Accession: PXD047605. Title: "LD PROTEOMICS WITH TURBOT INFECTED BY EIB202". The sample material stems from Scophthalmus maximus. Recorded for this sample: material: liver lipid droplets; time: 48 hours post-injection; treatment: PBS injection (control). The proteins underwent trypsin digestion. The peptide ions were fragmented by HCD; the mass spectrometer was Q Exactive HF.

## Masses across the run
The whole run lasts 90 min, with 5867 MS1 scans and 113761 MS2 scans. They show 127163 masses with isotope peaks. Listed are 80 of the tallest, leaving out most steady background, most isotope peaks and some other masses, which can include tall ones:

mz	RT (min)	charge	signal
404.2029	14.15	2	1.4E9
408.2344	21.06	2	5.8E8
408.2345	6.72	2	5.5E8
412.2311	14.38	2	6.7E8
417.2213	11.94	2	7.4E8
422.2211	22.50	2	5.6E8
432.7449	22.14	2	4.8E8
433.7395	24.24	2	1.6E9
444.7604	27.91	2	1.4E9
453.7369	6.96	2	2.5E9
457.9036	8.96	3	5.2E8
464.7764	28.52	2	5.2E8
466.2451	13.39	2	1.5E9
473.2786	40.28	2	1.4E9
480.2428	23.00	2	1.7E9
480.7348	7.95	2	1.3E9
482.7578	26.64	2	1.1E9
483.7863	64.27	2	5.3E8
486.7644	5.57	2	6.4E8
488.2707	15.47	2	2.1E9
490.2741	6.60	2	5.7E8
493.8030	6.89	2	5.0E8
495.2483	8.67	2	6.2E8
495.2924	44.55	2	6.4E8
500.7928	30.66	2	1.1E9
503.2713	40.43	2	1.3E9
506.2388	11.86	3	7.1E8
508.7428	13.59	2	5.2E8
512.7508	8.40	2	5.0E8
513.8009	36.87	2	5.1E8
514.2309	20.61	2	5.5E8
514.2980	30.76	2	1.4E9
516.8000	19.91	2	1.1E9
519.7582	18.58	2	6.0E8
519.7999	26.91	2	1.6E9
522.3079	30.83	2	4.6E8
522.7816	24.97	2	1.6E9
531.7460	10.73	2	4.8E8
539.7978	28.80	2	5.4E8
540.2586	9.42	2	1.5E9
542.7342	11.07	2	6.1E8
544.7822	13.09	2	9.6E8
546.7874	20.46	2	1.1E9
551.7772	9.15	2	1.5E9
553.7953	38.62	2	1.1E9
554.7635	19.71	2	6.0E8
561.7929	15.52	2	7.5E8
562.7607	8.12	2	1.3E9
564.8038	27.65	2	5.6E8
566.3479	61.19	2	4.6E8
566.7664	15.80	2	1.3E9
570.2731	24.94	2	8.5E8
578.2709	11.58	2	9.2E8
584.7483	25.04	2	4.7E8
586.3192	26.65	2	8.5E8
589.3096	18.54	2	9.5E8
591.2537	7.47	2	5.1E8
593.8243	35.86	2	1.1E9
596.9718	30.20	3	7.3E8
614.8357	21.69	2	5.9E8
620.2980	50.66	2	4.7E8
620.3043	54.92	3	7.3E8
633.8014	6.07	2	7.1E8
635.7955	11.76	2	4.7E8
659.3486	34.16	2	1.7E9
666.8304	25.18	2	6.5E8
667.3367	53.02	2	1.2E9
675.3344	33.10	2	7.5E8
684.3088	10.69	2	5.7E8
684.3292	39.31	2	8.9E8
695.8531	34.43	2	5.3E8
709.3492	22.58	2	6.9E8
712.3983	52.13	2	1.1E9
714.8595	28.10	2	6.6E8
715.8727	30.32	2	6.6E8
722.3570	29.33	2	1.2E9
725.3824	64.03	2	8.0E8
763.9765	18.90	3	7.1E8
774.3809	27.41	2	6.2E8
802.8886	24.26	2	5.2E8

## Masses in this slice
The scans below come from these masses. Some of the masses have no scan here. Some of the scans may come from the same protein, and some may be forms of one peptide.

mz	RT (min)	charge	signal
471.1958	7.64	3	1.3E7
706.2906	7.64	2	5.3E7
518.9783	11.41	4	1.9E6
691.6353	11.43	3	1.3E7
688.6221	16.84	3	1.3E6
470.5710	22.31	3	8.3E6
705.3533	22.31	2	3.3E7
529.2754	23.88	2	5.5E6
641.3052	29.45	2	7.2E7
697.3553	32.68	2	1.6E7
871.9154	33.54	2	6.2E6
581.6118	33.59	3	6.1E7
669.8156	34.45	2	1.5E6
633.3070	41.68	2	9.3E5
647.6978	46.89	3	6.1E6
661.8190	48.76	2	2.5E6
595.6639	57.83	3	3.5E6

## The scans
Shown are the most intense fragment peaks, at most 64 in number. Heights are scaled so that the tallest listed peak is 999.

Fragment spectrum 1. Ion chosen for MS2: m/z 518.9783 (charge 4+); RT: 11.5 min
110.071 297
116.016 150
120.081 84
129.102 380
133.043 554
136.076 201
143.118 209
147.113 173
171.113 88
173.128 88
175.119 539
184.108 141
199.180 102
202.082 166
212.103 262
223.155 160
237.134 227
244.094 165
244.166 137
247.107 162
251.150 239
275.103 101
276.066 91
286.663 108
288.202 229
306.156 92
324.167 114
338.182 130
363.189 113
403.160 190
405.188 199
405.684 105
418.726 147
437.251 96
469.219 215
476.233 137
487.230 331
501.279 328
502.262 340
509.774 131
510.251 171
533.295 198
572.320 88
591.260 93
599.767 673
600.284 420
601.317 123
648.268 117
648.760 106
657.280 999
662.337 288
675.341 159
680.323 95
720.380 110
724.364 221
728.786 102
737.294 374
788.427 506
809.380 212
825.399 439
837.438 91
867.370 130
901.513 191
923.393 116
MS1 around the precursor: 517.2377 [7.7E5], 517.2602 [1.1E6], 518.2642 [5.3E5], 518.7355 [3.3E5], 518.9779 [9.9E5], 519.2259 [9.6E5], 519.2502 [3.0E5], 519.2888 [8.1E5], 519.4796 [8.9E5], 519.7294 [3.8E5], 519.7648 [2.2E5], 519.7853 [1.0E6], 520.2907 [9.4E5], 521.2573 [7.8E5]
Matched peaks:
175.119,y1 +R
338.182,y2 +Y
437.251,y3 +V
418.726,y6²⁺ +RNE
476.233,y7²⁺ +D
599.767,y9²⁺ +C[Carbamidomethyl]S
657.280,y10²⁺ +D
737.294,y11²⁺ +C[Carbamidomethyl]
237.134,b2 +VH
324.167,b3 +S
487.230,b4 +Y
728.786,y11-NH3²⁺
306.156,b3-H2O
469.219,b4-H2O
110.071,imm H
133.043,imm C(cam)
136.076,imm Y
Top candidate: VHSYLC[Carbamidomethyl]DC[Carbamidomethyl]SDRNEVYR, very strong
Source protein: Putative epidermal retinol dehydrogenase 2 (sdr16c5a, A0A2U9BM19)

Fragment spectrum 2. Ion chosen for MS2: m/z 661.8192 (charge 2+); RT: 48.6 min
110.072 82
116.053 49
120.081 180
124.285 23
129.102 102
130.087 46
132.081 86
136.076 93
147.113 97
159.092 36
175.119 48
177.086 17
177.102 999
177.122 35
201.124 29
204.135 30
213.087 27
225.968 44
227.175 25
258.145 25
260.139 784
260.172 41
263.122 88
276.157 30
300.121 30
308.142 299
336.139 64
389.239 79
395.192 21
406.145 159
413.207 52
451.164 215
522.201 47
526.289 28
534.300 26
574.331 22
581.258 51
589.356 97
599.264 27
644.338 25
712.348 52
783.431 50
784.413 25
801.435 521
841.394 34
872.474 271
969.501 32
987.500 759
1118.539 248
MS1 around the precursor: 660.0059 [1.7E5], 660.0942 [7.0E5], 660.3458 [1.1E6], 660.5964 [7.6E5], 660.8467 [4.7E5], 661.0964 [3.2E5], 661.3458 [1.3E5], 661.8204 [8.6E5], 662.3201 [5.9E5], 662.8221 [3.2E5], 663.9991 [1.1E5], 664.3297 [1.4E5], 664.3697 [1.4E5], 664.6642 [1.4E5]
Matched peaks:
147.113,y1 +K
276.157,y2 +E
389.239,y3 +I
589.356,y5 +SL
801.435,y7 +PD
872.474,y8 +A
987.500,y9 +D
1118.539,y10 +M
336.139,b2 +[Carbamidomethyl]-FM
451.164,b3 +D
522.201,b4 +A
129.102,y1-H2O
130.087,y1-NH3
258.145,y2-H2O
783.431,y7-H2O
784.413,y7-NH3
177.102,a1
308.142,a2
201.124,internal SL
213.087,internal PD
227.175,internal LI
300.121,internal PDS
413.207,internal PDSL
526.289,internal PDSLI
120.081,imm F
Top candidate: [Carbamidomethyl]-FMDAPDSLIEK, strong
Source protein: Putative epidermal retinol dehydrogenase 2 (sdr16c5a, A0A2U9BM19)

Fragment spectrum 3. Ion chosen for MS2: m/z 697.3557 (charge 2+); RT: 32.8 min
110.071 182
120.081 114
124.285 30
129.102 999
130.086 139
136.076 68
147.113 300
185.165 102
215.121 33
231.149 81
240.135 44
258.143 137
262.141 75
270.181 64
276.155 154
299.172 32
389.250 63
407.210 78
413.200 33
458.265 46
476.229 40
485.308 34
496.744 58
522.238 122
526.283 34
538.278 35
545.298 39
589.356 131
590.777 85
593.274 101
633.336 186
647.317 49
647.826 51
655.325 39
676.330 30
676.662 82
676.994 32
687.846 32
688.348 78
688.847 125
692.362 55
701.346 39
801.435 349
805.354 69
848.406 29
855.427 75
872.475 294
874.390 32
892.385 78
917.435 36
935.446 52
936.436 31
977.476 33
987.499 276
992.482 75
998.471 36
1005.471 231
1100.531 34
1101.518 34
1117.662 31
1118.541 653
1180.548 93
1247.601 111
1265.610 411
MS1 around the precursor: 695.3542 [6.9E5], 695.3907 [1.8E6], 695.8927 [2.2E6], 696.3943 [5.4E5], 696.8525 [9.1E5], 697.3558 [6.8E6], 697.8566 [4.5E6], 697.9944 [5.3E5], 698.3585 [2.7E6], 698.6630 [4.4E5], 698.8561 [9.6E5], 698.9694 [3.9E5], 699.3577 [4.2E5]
Against scan 2, this peptide measures about 71.07 Da heavier. Shared peaks include that scan's y1, y2, y5, y7, y8 and y9. Moved by the same mass: that scan's b2 to 407.210 (b3 here), b3 to 522.238 (b4 here), b4 to 593.274 (b5 here).
Matched peaks:
147.113,y1 +K
276.155,y2 +E
589.356,y5 +SLI
801.435,y7 +PD
872.475,y8 +A
987.499,y9 +D
1265.610,y11 +FM
407.210,b3 +KFM
522.238,b4 +D
593.274,b5 +A
805.354,b7 +PD
892.385,b8 +S
1005.471,b9 +L
1247.601,b11 +IE
129.102,y1-H2O
130.086,y1-NH3
258.143,y2-H2O
1101.518,b10-NH3
977.476,a9
688.348,precursor-H2O²⁺
688.847,precursor-NH3²⁺
413.200,internal PDSL
526.283,internal PDSLI
655.325,internal PDSLIE
120.081,imm F
Top candidate: KFMDAPDSLIEK, very strong
Source protein: Putative epidermal retinol dehydrogenase 2 (sdr16c5a, A0A2U9BM19)

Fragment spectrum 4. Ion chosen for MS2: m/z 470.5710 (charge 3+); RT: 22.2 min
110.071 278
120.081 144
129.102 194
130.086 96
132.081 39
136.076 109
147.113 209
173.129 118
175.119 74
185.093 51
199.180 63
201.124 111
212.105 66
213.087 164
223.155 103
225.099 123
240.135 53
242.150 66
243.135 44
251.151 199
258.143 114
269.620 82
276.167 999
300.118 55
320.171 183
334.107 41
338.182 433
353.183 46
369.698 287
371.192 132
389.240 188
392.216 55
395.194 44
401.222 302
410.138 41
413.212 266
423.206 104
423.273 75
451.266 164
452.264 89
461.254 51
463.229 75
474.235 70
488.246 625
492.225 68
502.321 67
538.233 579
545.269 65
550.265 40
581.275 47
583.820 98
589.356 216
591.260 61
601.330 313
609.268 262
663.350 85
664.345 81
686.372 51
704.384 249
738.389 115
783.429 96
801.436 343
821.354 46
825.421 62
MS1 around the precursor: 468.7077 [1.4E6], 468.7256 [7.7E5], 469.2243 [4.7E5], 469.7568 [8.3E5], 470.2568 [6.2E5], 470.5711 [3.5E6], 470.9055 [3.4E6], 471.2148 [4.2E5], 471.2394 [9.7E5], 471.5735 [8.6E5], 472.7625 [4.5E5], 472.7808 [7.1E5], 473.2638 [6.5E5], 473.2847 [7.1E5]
Against scan 3, the neutral mass is about 15.99 Da heavier. Shared peaks include that scan's y1, y5 and y7. Shifted by that mass: scan 3's b3 to 423.206, b4 to 538.233, b5 to 609.268, b7 to 821.354.
Matched peaks:
147.113,y1 +K
389.240,y3 +IE
502.321,y4 +L
589.356,y5 +S
704.384,y6 +D
801.436,y7 +P
401.222,y7²⁺
276.167,b2 +KF
423.206,b3 +M[Oxidation]
212.105,b3²⁺
538.233,b4 +D
269.620,b4²⁺
609.268,b5 +A
821.354,b7 +PD
129.102,y1-H2O
130.086,y1-NH3
258.143,y2-H2O
686.372,y6-H2O
783.429,y7-H2O
392.216,y7-H2O²⁺
474.235,b4-CH4SO
545.269,b5-CH4SO
591.260,b5-H2O
581.275,a5
173.129,internal SL-CO
185.093,internal PD-CO
201.124,internal SL
213.087,internal PD
243.135,internal IE
300.118,internal PDS
334.107,internal M[Oxidation]DA
410.138,internal FM[Oxidation]D
120.081,imm F
Top candidate: KFM[Oxidation]DAPDSLIEK, very strong
Source protein: Putative epidermal retinol dehydrogenase 2 (sdr16c5a, A0A2U9BM19)

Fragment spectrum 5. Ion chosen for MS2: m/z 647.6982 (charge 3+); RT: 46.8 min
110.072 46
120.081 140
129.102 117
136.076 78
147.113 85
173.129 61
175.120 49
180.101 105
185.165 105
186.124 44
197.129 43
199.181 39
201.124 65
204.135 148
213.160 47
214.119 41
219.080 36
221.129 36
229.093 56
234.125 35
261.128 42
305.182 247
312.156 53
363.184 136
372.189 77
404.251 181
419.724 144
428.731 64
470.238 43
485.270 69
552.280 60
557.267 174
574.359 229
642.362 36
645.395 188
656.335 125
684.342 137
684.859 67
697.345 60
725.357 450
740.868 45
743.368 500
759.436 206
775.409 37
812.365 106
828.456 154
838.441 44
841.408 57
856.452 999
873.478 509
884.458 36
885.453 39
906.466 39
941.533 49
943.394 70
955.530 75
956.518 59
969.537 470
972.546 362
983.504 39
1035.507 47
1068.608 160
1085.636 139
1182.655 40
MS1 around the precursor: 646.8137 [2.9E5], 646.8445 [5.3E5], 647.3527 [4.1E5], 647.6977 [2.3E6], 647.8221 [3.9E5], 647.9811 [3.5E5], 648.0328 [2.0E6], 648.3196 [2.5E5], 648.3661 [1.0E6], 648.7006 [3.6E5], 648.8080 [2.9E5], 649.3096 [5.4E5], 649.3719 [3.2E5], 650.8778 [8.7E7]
Matched peaks:
147.113,y1 +K
204.135,y2 +G
305.182,y3 +T
404.251,y4 +V
574.359,y6 +GI
645.395,y7 +A
759.436,y8 +N
873.478,y9 +N
972.546,y10 +V
1085.636,y11 +L
557.267,b5
656.335,b6 +V
743.368,b7 +S
372.189,b7²⁺
856.452,b8 +I
428.731,b8²⁺
969.537,b9 +L
485.270,b9²⁺
1068.608,b10 +V
1182.655,b11 +N
129.102,y1-H2O
186.124,y2-H2O
955.530,y10-NH3
725.357,b7-H2O
363.184,b7-H2O²⁺
838.441,b8-H2O
419.724,b8-H2O²⁺
828.456,a8
173.129,internal SI-CO
185.165,internal LV-CO
201.124,internal SI
213.160,internal LV
214.119,internal VN
229.093,internal NN
Top candidate: REVGDVSILVNNAGIVTGK, very strong
Source protein: Putative epidermal retinol dehydrogenase 2 (sdr16c5a, A0A2U9BM19)

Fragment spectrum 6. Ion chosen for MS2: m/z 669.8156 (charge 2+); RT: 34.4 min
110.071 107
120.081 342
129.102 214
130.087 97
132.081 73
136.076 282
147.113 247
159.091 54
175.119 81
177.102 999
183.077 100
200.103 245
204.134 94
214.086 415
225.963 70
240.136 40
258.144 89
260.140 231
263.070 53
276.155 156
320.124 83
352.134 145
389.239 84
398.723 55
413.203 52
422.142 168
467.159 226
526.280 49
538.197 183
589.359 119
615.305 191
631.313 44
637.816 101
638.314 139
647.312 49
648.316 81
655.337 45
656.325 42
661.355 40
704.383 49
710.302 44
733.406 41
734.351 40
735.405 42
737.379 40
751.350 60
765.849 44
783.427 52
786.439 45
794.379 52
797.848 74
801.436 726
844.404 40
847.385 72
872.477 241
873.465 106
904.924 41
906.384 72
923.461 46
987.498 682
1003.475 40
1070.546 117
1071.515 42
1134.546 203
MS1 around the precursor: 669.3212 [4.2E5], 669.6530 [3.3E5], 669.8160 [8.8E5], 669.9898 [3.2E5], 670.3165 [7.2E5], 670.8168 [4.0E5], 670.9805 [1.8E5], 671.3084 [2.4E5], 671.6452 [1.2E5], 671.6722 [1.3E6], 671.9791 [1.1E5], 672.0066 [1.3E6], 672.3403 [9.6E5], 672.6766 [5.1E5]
Relative to scan 2, this peptide measures about 15.99 Da heavier. The peaks in common include that scan's y1, y2, y3, y5, y7, y8 and y9. Shifted by that mass: that scan's b2 to 352.134, b3 to 467.159, b4 to 538.197, y10 to 1134.546.
Matched peaks:
147.113,y1 +K
276.155,y2 +E
389.239,y3 +I
589.359,y5 +SL
704.383,y6 +D
801.436,y7 +P
872.477,y8 +A
987.498,y9 +D
1134.546,y10 +M[Oxidation]
352.134,b2 +[Carbamidomethyl]-FM[Oxidation]
467.159,b3 +D
538.197,b4 +A
129.102,y1-H2O
130.087,y1-NH3
258.144,y2-H2O
783.427,y7-H2O
177.102,a1
637.816,precursor-CH4SO²⁺
263.070,internal M[Oxidation]D
413.203,internal PDSL
120.081,imm F
638.314,precursor-CH4SO²⁺+i
Top candidate: [Carbamidomethyl]-FM[Oxidation]DAPDSLIEK, strong
Source protein: Putative epidermal retinol dehydrogenase 2 (sdr16c5a, A0A2U9BM19)

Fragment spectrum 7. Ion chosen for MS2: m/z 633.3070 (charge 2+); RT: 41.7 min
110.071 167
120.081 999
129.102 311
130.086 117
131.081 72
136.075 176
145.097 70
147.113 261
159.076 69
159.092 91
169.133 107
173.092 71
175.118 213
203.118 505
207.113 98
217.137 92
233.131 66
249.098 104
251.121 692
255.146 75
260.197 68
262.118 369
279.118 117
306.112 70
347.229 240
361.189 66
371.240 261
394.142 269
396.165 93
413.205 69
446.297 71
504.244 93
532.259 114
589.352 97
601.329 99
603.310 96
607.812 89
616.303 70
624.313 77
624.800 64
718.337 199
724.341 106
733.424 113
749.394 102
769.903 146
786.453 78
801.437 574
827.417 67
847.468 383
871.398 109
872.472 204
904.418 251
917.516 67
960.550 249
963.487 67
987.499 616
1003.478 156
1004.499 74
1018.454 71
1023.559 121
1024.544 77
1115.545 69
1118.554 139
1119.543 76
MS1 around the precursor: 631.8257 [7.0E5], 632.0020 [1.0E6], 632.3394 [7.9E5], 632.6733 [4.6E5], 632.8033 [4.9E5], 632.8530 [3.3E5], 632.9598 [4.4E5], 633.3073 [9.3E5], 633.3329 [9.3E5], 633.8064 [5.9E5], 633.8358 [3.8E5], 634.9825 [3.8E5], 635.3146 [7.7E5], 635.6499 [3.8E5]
Compared with scan 2, this peptide measures about 57.02 Da lighter. The peaks in common include that scan's y1, y5, y7, y8 and y9. Moved by the same mass: scan 2's b2 to 279.118, b3 to 394.142.
Matched peaks:
147.113,y1 +K
589.352,y5
801.437,y7 +PD
872.472,y8 +A
987.499,y9 +D
279.118,b2 +FM
394.142,b3 +D
129.102,y1-H2O
130.086,y1-NH3
251.121,a2
624.800,precursor-NH3²⁺
413.205,internal PDSL
120.081,imm F
Top candidate: FMDAPDSLIEK, very strong
Source protein: Putative epidermal retinol dehydrogenase 2 (sdr16c5a, A0A2U9BM19)

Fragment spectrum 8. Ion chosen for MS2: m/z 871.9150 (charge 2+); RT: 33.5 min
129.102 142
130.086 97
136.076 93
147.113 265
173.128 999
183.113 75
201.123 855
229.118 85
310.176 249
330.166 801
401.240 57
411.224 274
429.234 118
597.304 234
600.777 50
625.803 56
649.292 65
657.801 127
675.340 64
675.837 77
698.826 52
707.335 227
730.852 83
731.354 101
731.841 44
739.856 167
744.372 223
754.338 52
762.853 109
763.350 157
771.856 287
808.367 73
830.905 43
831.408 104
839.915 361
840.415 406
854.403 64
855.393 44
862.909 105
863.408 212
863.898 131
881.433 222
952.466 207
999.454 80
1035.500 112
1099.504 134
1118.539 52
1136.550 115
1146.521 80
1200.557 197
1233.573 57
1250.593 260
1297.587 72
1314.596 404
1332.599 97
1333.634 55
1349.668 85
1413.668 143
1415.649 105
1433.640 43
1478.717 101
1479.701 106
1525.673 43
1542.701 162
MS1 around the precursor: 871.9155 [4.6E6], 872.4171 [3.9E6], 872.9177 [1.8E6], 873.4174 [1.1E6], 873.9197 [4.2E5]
Matched peaks:
147.113,y1 +K
310.176,y2 +Y
411.224,y3 +T
597.304,y4 +W
744.372,y5 +F
881.433,y6 +H
952.466,y7 +A
1099.504,y8 +M[Oxidation]
1200.557,y9 +T
600.777,y9²⁺
1314.596,y10 +N
657.801,y10²⁺
1413.668,y11 +V
707.335,y11²⁺
1542.701,y12 +E
771.856,y12²⁺
201.123,b2 +TV
330.166,b3 +E
429.234,b4 +V
999.454,b9
1146.521,b10 +F
1332.599,b11 +W
1433.640,b12 +T
129.102,y1-H2O
130.086,y1-NH3
1035.500,y8-CH4SO
1136.550,y9-CH4SO
1250.593,y10-CH4SO
625.803,y10-CH4SO²⁺
649.292,y10-NH3²⁺
1349.668,y11-CH4SO
675.340,y11-CH4SO²⁺
698.826,y11-NH3²⁺
1478.717,y12-CH4SO
1525.673,y12-NH3
739.856,y12-CH4SO²⁺
762.853,y12-H2O²⁺
763.350,y12-NH3²⁺
183.113,b2-H2O
1415.649,b12-H2O
173.128,a2
401.240,a4
839.915,precursor-CH4SO²⁺
862.909,precursor-H2O²⁺
863.408,precursor-NH3²⁺
229.118,internal VE
136.076,imm Y
675.837,y11-CH4SO²⁺+i
840.415,precursor-CH4SO²⁺+i
Top candidate: TVEVNTM[Oxidation]AHFWTYK, very strong
Source protein: Putative epidermal retinol dehydrogenase 2 (sdr16c5a, A0A2U9BM19)

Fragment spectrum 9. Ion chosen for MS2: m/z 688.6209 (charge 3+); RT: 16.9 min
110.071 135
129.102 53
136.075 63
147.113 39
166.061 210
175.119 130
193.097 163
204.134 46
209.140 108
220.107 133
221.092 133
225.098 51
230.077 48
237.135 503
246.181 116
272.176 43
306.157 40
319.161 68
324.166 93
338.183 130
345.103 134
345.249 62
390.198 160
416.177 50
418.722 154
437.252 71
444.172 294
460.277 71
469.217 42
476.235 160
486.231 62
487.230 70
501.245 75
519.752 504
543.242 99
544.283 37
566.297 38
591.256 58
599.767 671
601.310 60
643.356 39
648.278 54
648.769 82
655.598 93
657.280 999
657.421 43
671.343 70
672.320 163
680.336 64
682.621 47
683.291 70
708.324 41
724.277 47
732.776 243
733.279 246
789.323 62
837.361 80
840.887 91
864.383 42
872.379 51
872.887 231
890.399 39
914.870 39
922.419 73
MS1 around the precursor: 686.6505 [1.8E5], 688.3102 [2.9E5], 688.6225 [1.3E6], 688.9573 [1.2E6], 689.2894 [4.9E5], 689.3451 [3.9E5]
Relative to scan 1, this peptide measures about 9.04 Da lighter. Recurring here: that scan's b4, y1, y2, y3, y6²⁺, y7²⁺, y9²⁺ and y10²⁺. Moved by the same mass, divided by the ion's charge: that scan's y11²⁺ to 732.776.
Matched peaks:
175.119,y1 +R
338.183,y2 +Y
437.252,y3 +V
566.297,y4 +E
680.336,y5 +N
418.722,y6²⁺ +R
476.235,y7²⁺ +D
519.752,y8²⁺ +S
599.767,y9²⁺ +C[Carbamidomethyl]
657.280,y10²⁺ +D
732.776,y11²⁺ +C[Trioxidation]
789.323,y12²⁺ +L
655.598,y15³⁺ +HSY
237.135,b2 +VH
324.166,b3 +S
487.230,b4 +Y
591.256,y9-NH3²⁺
648.278,y10-H2O²⁺
648.769,y10-NH3²⁺
306.157,b3-H2O
469.217,b4-H2O
209.140,a2
682.621,precursor-H2O³⁺
225.098,internal HS
501.245,internal HSYL
110.071,imm H
136.075,imm Y
733.279,y11²⁺+i
Top candidate: VHSYLC[Trioxidation]DC[Carbamidomethyl]SDRNEVYR, strong
Source protein: Putative epidermal retinol dehydrogenase 2 (sdr16c5a, A0A2U9BM19)

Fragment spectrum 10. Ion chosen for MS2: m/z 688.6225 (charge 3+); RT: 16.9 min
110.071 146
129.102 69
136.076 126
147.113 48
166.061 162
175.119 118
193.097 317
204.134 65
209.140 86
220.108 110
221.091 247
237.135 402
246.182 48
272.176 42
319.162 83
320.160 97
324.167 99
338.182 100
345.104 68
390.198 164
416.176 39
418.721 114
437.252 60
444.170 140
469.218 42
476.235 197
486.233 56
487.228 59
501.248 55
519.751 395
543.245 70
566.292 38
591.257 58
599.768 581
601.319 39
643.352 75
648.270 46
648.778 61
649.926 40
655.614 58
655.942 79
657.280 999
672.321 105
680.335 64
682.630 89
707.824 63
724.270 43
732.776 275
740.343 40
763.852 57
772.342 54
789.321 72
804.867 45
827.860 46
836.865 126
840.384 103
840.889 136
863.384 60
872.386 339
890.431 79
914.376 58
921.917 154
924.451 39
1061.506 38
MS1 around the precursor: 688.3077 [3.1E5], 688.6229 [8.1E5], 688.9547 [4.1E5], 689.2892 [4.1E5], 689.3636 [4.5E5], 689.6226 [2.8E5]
Same precursor as scan 9 and at about the same time. The peaks in common include that scan's y5, y6²⁺, y7²⁺, y8²⁺, y9²⁺, y10²⁺, y11²⁺ and y12²⁺.
Matched peaks:
175.119,y1 +R
338.182,y2 +Y
437.252,y3 +V
566.292,y4 +E
680.335,y5 +N
418.721,y6²⁺ +R
476.235,y7²⁺ +D
519.751,y8²⁺ +S
599.768,y9²⁺ +C[Carbamidomethyl]
657.280,y10²⁺ +D
732.776,y11²⁺ +C[Trioxidation]
789.321,y12²⁺ +L
914.376,y14²⁺ +SY
237.135,b2 +VH
324.167,b3 +S
487.228,b4 +Y
591.257,y9-NH3²⁺
648.270,y10-H2O²⁺
724.270,y11-NH3²⁺
469.218,b4-H2O
209.140,a2
501.248,internal HSYL
110.071,imm H
136.076,imm Y
648.778,y10-H2O²⁺+i
Top candidate: VHSYLC[Trioxidation]DC[Carbamidomethyl]SDRNEVYR, strong
Source protein: Putative epidermal retinol dehydrogenase 2 (sdr16c5a, A0A2U9BM19)

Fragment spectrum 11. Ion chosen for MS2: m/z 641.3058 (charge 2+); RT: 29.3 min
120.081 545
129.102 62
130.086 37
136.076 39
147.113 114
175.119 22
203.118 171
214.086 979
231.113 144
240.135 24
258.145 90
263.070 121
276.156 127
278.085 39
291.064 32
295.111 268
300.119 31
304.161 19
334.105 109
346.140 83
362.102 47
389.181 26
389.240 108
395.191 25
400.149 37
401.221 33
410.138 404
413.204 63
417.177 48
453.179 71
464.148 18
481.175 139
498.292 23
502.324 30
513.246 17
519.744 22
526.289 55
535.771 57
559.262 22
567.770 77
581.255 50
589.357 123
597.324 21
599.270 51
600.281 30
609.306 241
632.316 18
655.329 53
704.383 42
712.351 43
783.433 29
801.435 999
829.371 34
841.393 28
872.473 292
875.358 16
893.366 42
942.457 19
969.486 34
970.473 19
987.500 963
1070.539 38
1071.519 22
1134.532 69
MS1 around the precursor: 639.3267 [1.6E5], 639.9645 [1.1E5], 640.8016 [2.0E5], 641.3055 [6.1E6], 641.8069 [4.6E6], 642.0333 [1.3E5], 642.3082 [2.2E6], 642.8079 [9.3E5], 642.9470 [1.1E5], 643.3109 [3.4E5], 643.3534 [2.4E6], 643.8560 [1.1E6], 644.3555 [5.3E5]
Relative to scan 6, this peptide measures about 57.02 Da lighter. Recurring here: scan 6's y2, y3, y5, y6, y7, y8, y9 and y10. Shifted by that mass: that scan's b2 to 295.111, b3 to 410.138, b4 to 481.175.
Matched peaks:
147.113,y1 +K
276.156,y2 +E
389.240,y3 +I
502.324,y4 +L
589.357,y5 +S
704.383,y6 +D
801.435,y7 +P
401.221,y7²⁺
872.473,y8 +A
987.500,y9 +D
1134.532,y10 +M[Oxidation]
567.770,y10²⁺
295.111,b2 +FM[Oxidation]
410.138,b3 +D
481.175,b4 +A
893.366,b8
129.102,y1-H2O
130.086,y1-NH3
258.145,y2-H2O
783.433,y7-H2O
969.486,y9-H2O
970.473,y9-NH3
1070.539,y10-CH4SO
535.771,y10-CH4SO²⁺
559.262,y10-NH3²⁺
231.113,b2-CH4SO
346.140,b3-CH4SO
417.177,b4-CH4SO
829.371,b8-CH4SO
875.358,b8-H2O
942.457,b9-CH4SO
453.179,a4
609.306,precursor-CH4SO²⁺
263.070,internal M[Oxidation]D
300.119,internal PDS
334.105,internal M[Oxidation]DA
413.204,internal PDSL
526.289,internal PDSLI
655.329,internal PDSLIE
120.081,imm F
Top candidate: FM[Oxidation]DAPDSLIEK, very strong
Source protein: Putative epidermal retinol dehydrogenase 2 (sdr16c5a, A0A2U9BM19)

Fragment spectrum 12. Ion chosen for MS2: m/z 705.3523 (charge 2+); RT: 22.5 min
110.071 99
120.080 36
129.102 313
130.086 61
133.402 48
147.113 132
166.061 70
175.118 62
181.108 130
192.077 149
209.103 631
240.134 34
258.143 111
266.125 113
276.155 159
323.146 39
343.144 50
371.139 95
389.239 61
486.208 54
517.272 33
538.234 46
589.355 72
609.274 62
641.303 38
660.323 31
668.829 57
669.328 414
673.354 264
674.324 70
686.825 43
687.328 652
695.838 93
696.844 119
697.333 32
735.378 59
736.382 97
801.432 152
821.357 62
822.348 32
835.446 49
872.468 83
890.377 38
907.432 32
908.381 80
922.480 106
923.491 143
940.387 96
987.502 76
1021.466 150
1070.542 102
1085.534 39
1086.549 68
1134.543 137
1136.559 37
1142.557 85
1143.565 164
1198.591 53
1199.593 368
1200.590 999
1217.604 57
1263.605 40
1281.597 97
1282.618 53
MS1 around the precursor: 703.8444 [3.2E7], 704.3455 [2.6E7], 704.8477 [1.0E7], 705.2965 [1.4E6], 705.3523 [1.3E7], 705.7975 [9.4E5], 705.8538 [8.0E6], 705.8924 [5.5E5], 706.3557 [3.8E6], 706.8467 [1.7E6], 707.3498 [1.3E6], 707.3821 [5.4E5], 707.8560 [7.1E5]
The same neutral mass as scan 4, in a different charge state and at about the same time. Recurring here: that scan's b4, b5, b7, y1, y3, y5 and y7.
Matched peaks:
147.113,y1 +K
276.155,y2 +E
389.239,y3 +I
589.355,y5 +SL
801.432,y7 +PD
872.468,y8 +A
987.502,y9 +D
1281.597,y11 +FM[Oxidation]
641.303,y11²⁺
538.234,b4
609.274,b5 +A
821.357,b7 +PD
908.381,b8 +S
1021.466,b9 +L
1134.543,b10 +I
1263.605,b11 +E
129.102,y1-H2O
130.086,y1-NH3
258.143,y2-H2O
1070.542,y10-CH4SO
1217.604,y11-CH4SO
890.377,b8-H2O
1199.593,b11-CH4SO
673.354,precursor-CH4SO²⁺
696.844,precursor-NH3²⁺
120.080,imm F
Top candidate: KFM[Oxidation]DAPDSLIEK, very strong
Source protein: Putative epidermal retinol dehydrogenase 2 (sdr16c5a, A0A2U9BM19)

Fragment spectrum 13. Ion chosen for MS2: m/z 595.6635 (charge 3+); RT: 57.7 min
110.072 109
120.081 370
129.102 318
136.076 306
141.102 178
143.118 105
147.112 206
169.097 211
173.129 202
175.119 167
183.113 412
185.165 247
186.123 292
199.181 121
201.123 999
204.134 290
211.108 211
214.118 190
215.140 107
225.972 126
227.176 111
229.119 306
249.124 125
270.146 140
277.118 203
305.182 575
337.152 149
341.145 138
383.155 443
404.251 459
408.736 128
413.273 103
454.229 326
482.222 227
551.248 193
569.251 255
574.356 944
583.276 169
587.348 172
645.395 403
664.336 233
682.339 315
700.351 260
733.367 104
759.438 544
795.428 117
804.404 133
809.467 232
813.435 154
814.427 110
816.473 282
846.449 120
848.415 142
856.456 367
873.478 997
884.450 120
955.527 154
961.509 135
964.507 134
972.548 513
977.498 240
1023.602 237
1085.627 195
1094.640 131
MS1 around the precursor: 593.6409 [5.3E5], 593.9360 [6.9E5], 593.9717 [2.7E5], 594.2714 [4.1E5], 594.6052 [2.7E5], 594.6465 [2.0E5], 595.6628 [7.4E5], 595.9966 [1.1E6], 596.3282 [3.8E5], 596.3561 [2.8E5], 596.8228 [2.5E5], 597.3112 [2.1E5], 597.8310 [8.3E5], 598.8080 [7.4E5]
Relative to scan 5, the neutral mass is about 156.10 Da lighter. Recurring here: that scan's y3, y4, y6, y7, y8, y9, y10 and y11. Moved by the same mass: that scan's b8 to 700.351 (b7 here), b9 to 813.435 (b8 here).
Matched peaks:
147.112,y1 +K
204.134,y2 +G
305.182,y3 +T
404.251,y4 +V
574.356,y6 +GI
645.395,y7 +A
759.438,y8 +N
873.478,y9 +N
972.548,y10 +V
1085.627,y11 +L
229.119,b2 +EV
700.351,b7
813.435,b8 +L
129.102,y1-H2O
186.123,y2-H2O
856.456,y9-NH3
955.527,y10-NH3
211.108,b2-H2O
383.155,b4-H2O
482.222,b5-H2O
569.251,b6-H2O
682.339,b7-H2O
795.428,b8-H2O
201.123,a2
199.181,internal IL-CO
214.118,internal VN
227.176,internal IL
413.273,internal VSIL
Top candidate: EVGDVSILVNNAGIVTGK, very strong
Source protein: Putative epidermal retinol dehydrogenase 2 (sdr16c5a, A0A2U9BM19)

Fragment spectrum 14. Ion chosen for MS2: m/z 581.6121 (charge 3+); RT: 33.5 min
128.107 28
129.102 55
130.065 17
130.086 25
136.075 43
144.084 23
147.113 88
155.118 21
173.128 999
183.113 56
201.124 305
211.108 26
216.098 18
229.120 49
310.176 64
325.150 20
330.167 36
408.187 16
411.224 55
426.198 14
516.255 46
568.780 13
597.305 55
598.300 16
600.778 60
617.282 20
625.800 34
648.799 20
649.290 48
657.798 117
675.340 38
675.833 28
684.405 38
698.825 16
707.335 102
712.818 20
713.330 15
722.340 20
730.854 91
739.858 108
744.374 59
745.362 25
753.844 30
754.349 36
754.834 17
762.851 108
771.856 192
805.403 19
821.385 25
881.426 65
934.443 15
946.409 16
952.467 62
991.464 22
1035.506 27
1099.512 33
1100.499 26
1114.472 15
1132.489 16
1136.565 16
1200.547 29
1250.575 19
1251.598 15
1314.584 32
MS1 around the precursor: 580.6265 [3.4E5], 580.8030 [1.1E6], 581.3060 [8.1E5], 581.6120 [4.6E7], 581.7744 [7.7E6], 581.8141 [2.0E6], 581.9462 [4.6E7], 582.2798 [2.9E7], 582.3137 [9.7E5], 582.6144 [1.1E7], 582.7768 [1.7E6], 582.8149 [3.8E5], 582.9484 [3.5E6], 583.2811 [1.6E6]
Same neutral mass as scan 8, at another charge and at about the same time. The peaks in common include scan 8's y7, y8, y9, y9²⁺, y10, y10²⁺, y11²⁺ and y12²⁺.
Matched peaks:
147.113,y1 +K
310.176,y2 +Y
411.224,y3 +T
597.305,y4 +W
744.374,y5 +F
881.426,y6 +H
952.467,y7 +A
1099.512,y8 +M[Oxidation]
1200.547,y9 +T
600.778,y9²⁺
1314.584,y10 +N
657.798,y10²⁺
707.335,y11²⁺ +V
771.856,y12²⁺ +E
821.385,y13²⁺ +V
201.124,b2 +TV
330.167,b3 +E
129.102,y1-H2O
130.086,y1-NH3
934.443,y7-H2O
1035.506,y8-CH4SO
568.780,y9-CH4SO²⁺
625.800,y10-CH4SO²⁺
648.799,y10-H2O²⁺
649.290,y10-NH3²⁺
675.340,y11-CH4SO²⁺
698.825,y11-NH3²⁺
739.858,y12-CH4SO²⁺
762.851,y12-H2O²⁺
183.113,b2-H2O
173.128,a2
211.108,internal VE-H2O
216.098,internal NT
229.120,internal VE
136.075,imm Y
Top candidate: TVEVNTM[Oxidation]AHFWTYK, very strong
Source protein: Putative epidermal retinol dehydrogenase 2 (sdr16c5a, A0A2U9BM19)

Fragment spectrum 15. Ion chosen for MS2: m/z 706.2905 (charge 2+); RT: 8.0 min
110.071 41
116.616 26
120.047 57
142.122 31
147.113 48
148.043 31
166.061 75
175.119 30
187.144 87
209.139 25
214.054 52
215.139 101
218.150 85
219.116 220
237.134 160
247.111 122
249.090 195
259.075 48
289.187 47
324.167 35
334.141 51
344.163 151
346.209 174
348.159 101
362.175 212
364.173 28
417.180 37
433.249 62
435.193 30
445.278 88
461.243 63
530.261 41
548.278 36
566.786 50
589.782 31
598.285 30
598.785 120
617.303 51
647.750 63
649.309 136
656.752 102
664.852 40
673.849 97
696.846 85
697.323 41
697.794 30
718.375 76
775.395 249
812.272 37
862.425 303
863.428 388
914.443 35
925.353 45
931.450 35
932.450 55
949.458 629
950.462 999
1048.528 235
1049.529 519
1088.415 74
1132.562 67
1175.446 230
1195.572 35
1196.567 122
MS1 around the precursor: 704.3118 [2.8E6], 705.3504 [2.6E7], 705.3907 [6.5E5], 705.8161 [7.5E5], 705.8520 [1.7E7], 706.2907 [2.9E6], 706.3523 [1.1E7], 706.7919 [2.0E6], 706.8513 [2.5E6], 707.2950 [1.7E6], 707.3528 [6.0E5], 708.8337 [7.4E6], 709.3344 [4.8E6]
Compared with scan 1, this peptide measures about 661.32 Da lighter. Shared peaks include scan 1's b2, b3 and y1.
Matched peaks:
175.119,y1 +R
812.272,y6
925.353,y7 +L
1088.415,y8 +Y
1175.446,y9 +S
656.752,y10²⁺ +H
237.134,b2 +VH
324.167,b3 +S
647.750,y10-H2O²⁺
209.139,a2
110.071,imm H
Top candidate: VHSYLC[Carbamidomethyl]DC[Carbamidomethyl]SDR, strong
Source protein: Putative epidermal retinol dehydrogenase 2 (sdr16c5a, A0A2U9BM19)
Likely co-fragmented peptide: ITM[Oxidation]VSSGGSEVGAAK/2 at m/z 705.35, with y1 147.113, b2 215.139, y2 218.150, y3 289.187, y4 346.209, b3 362.175, y5 445.278, b4 461.243, b5 548.278, y8 718.375, y9 775.395, y10 862.425, y11 949.458, y12 1048.528, y13 1195.572

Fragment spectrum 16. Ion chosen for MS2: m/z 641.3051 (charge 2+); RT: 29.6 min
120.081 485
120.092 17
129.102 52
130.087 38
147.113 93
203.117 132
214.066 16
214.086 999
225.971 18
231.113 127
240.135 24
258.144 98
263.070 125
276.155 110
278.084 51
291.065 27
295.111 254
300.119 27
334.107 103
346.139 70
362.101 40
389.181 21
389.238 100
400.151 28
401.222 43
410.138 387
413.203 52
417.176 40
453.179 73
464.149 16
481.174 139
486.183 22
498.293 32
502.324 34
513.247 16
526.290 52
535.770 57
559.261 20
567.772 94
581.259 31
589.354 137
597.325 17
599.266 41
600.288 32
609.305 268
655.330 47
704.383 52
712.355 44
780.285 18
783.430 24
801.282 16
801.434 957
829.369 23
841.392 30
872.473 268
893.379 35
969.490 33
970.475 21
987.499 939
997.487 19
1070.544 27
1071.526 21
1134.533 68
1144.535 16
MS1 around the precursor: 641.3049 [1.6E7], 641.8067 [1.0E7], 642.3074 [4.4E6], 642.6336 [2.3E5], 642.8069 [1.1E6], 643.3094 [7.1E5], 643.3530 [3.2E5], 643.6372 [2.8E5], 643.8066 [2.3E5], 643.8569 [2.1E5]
The same precursor as scan 11 and at about the same time. Shared peaks include that scan's y5, y6, y7, y7²⁺, y8, y9, y10 and y10²⁺.
Matched peaks:
147.113,y1 +K
276.155,y2 +E
389.238,y3 +I
502.324,y4 +L
589.354,y5 +S
704.383,y6 +D
801.434,y7 +P
401.222,y7²⁺
872.473,y8 +A
987.499,y9 +D
1134.533,y10 +M[Oxidation]
567.772,y10²⁺
295.111,b2 +FM[Oxidation]
410.138,b3 +D
481.174,b4 +A
780.285,b7 +PDS
893.379,b8 +L
129.102,y1-H2O
130.087,y1-NH3
258.144,y2-H2O
783.430,y7-H2O
969.490,y9-H2O
970.475,y9-NH3
535.770,y10-CH4SO²⁺
559.261,y10-NH3²⁺
231.113,b2-CH4SO
346.139,b3-CH4SO
417.176,b4-CH4SO
829.369,b8-CH4SO
453.179,a4
609.305,precursor-CH4SO²⁺
263.070,internal M[Oxidation]D
300.119,internal PDS
334.107,internal M[Oxidation]DA
413.203,internal PDSL
526.290,internal PDSLI
655.330,internal PDSLIE
120.081,imm F
Top candidate: FM[Oxidation]DAPDSLIEK, very strong
Source protein: Putative epidermal retinol dehydrogenase 2 (sdr16c5a, A0A2U9BM19)

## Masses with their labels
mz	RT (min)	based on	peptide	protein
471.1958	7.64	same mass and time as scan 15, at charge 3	VHSYLC[Carbamidomethyl]DC[Carbamidomethyl]SDR	sdr16c5a
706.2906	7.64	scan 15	VHSYLC[Carbamidomethyl]DC[Carbamidomethyl]SDR	sdr16c5a
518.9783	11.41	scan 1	VHSYLC[Carbamidomethyl]DC[Carbamidomethyl]SDRNEVYR	sdr16c5a
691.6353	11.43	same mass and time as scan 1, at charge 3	VHSYLC[Carbamidomethyl]DC[Carbamidomethyl]SDRNEVYR	sdr16c5a
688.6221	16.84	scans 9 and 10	VHSYLC[Trioxidation]DC[Carbamidomethyl]SDRNEVYR	sdr16c5a
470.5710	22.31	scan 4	KFM[Oxidation]DAPDSLIEK	sdr16c5a
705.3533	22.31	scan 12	KFM[Oxidation]DAPDSLIEK	sdr16c5a
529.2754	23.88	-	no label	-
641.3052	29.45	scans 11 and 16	FM[Oxidation]DAPDSLIEK	sdr16c5a
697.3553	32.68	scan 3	KFMDAPDSLIEK	sdr16c5a
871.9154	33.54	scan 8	TVEVNTM[Oxidation]AHFWTYK	sdr16c5a
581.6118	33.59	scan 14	TVEVNTM[Oxidation]AHFWTYK	sdr16c5a
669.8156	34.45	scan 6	[Carbamidomethyl]-FM[Oxidation]DAPDSLIEK	sdr16c5a
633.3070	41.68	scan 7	FMDAPDSLIEK	sdr16c5a
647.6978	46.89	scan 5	REVGDVSILVNNAGIVTGK	sdr16c5a
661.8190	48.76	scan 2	[Carbamidomethyl]-FMDAPDSLIEK	sdr16c5a
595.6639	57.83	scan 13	EVGDVSILVNNAGIVTGK	sdr16c5a

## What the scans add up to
- Scans 1, 2, 3, 4, 5, 6, 7, 8, 9, 10, 11, 12, 13, 14, 15 and 16: 7 peptides of Putative epidermal retinol dehydrogenase 2 (sdr16c5a, A0A2U9BM19). These scans cover residues 88-103 and 110-154 of its 306 residues.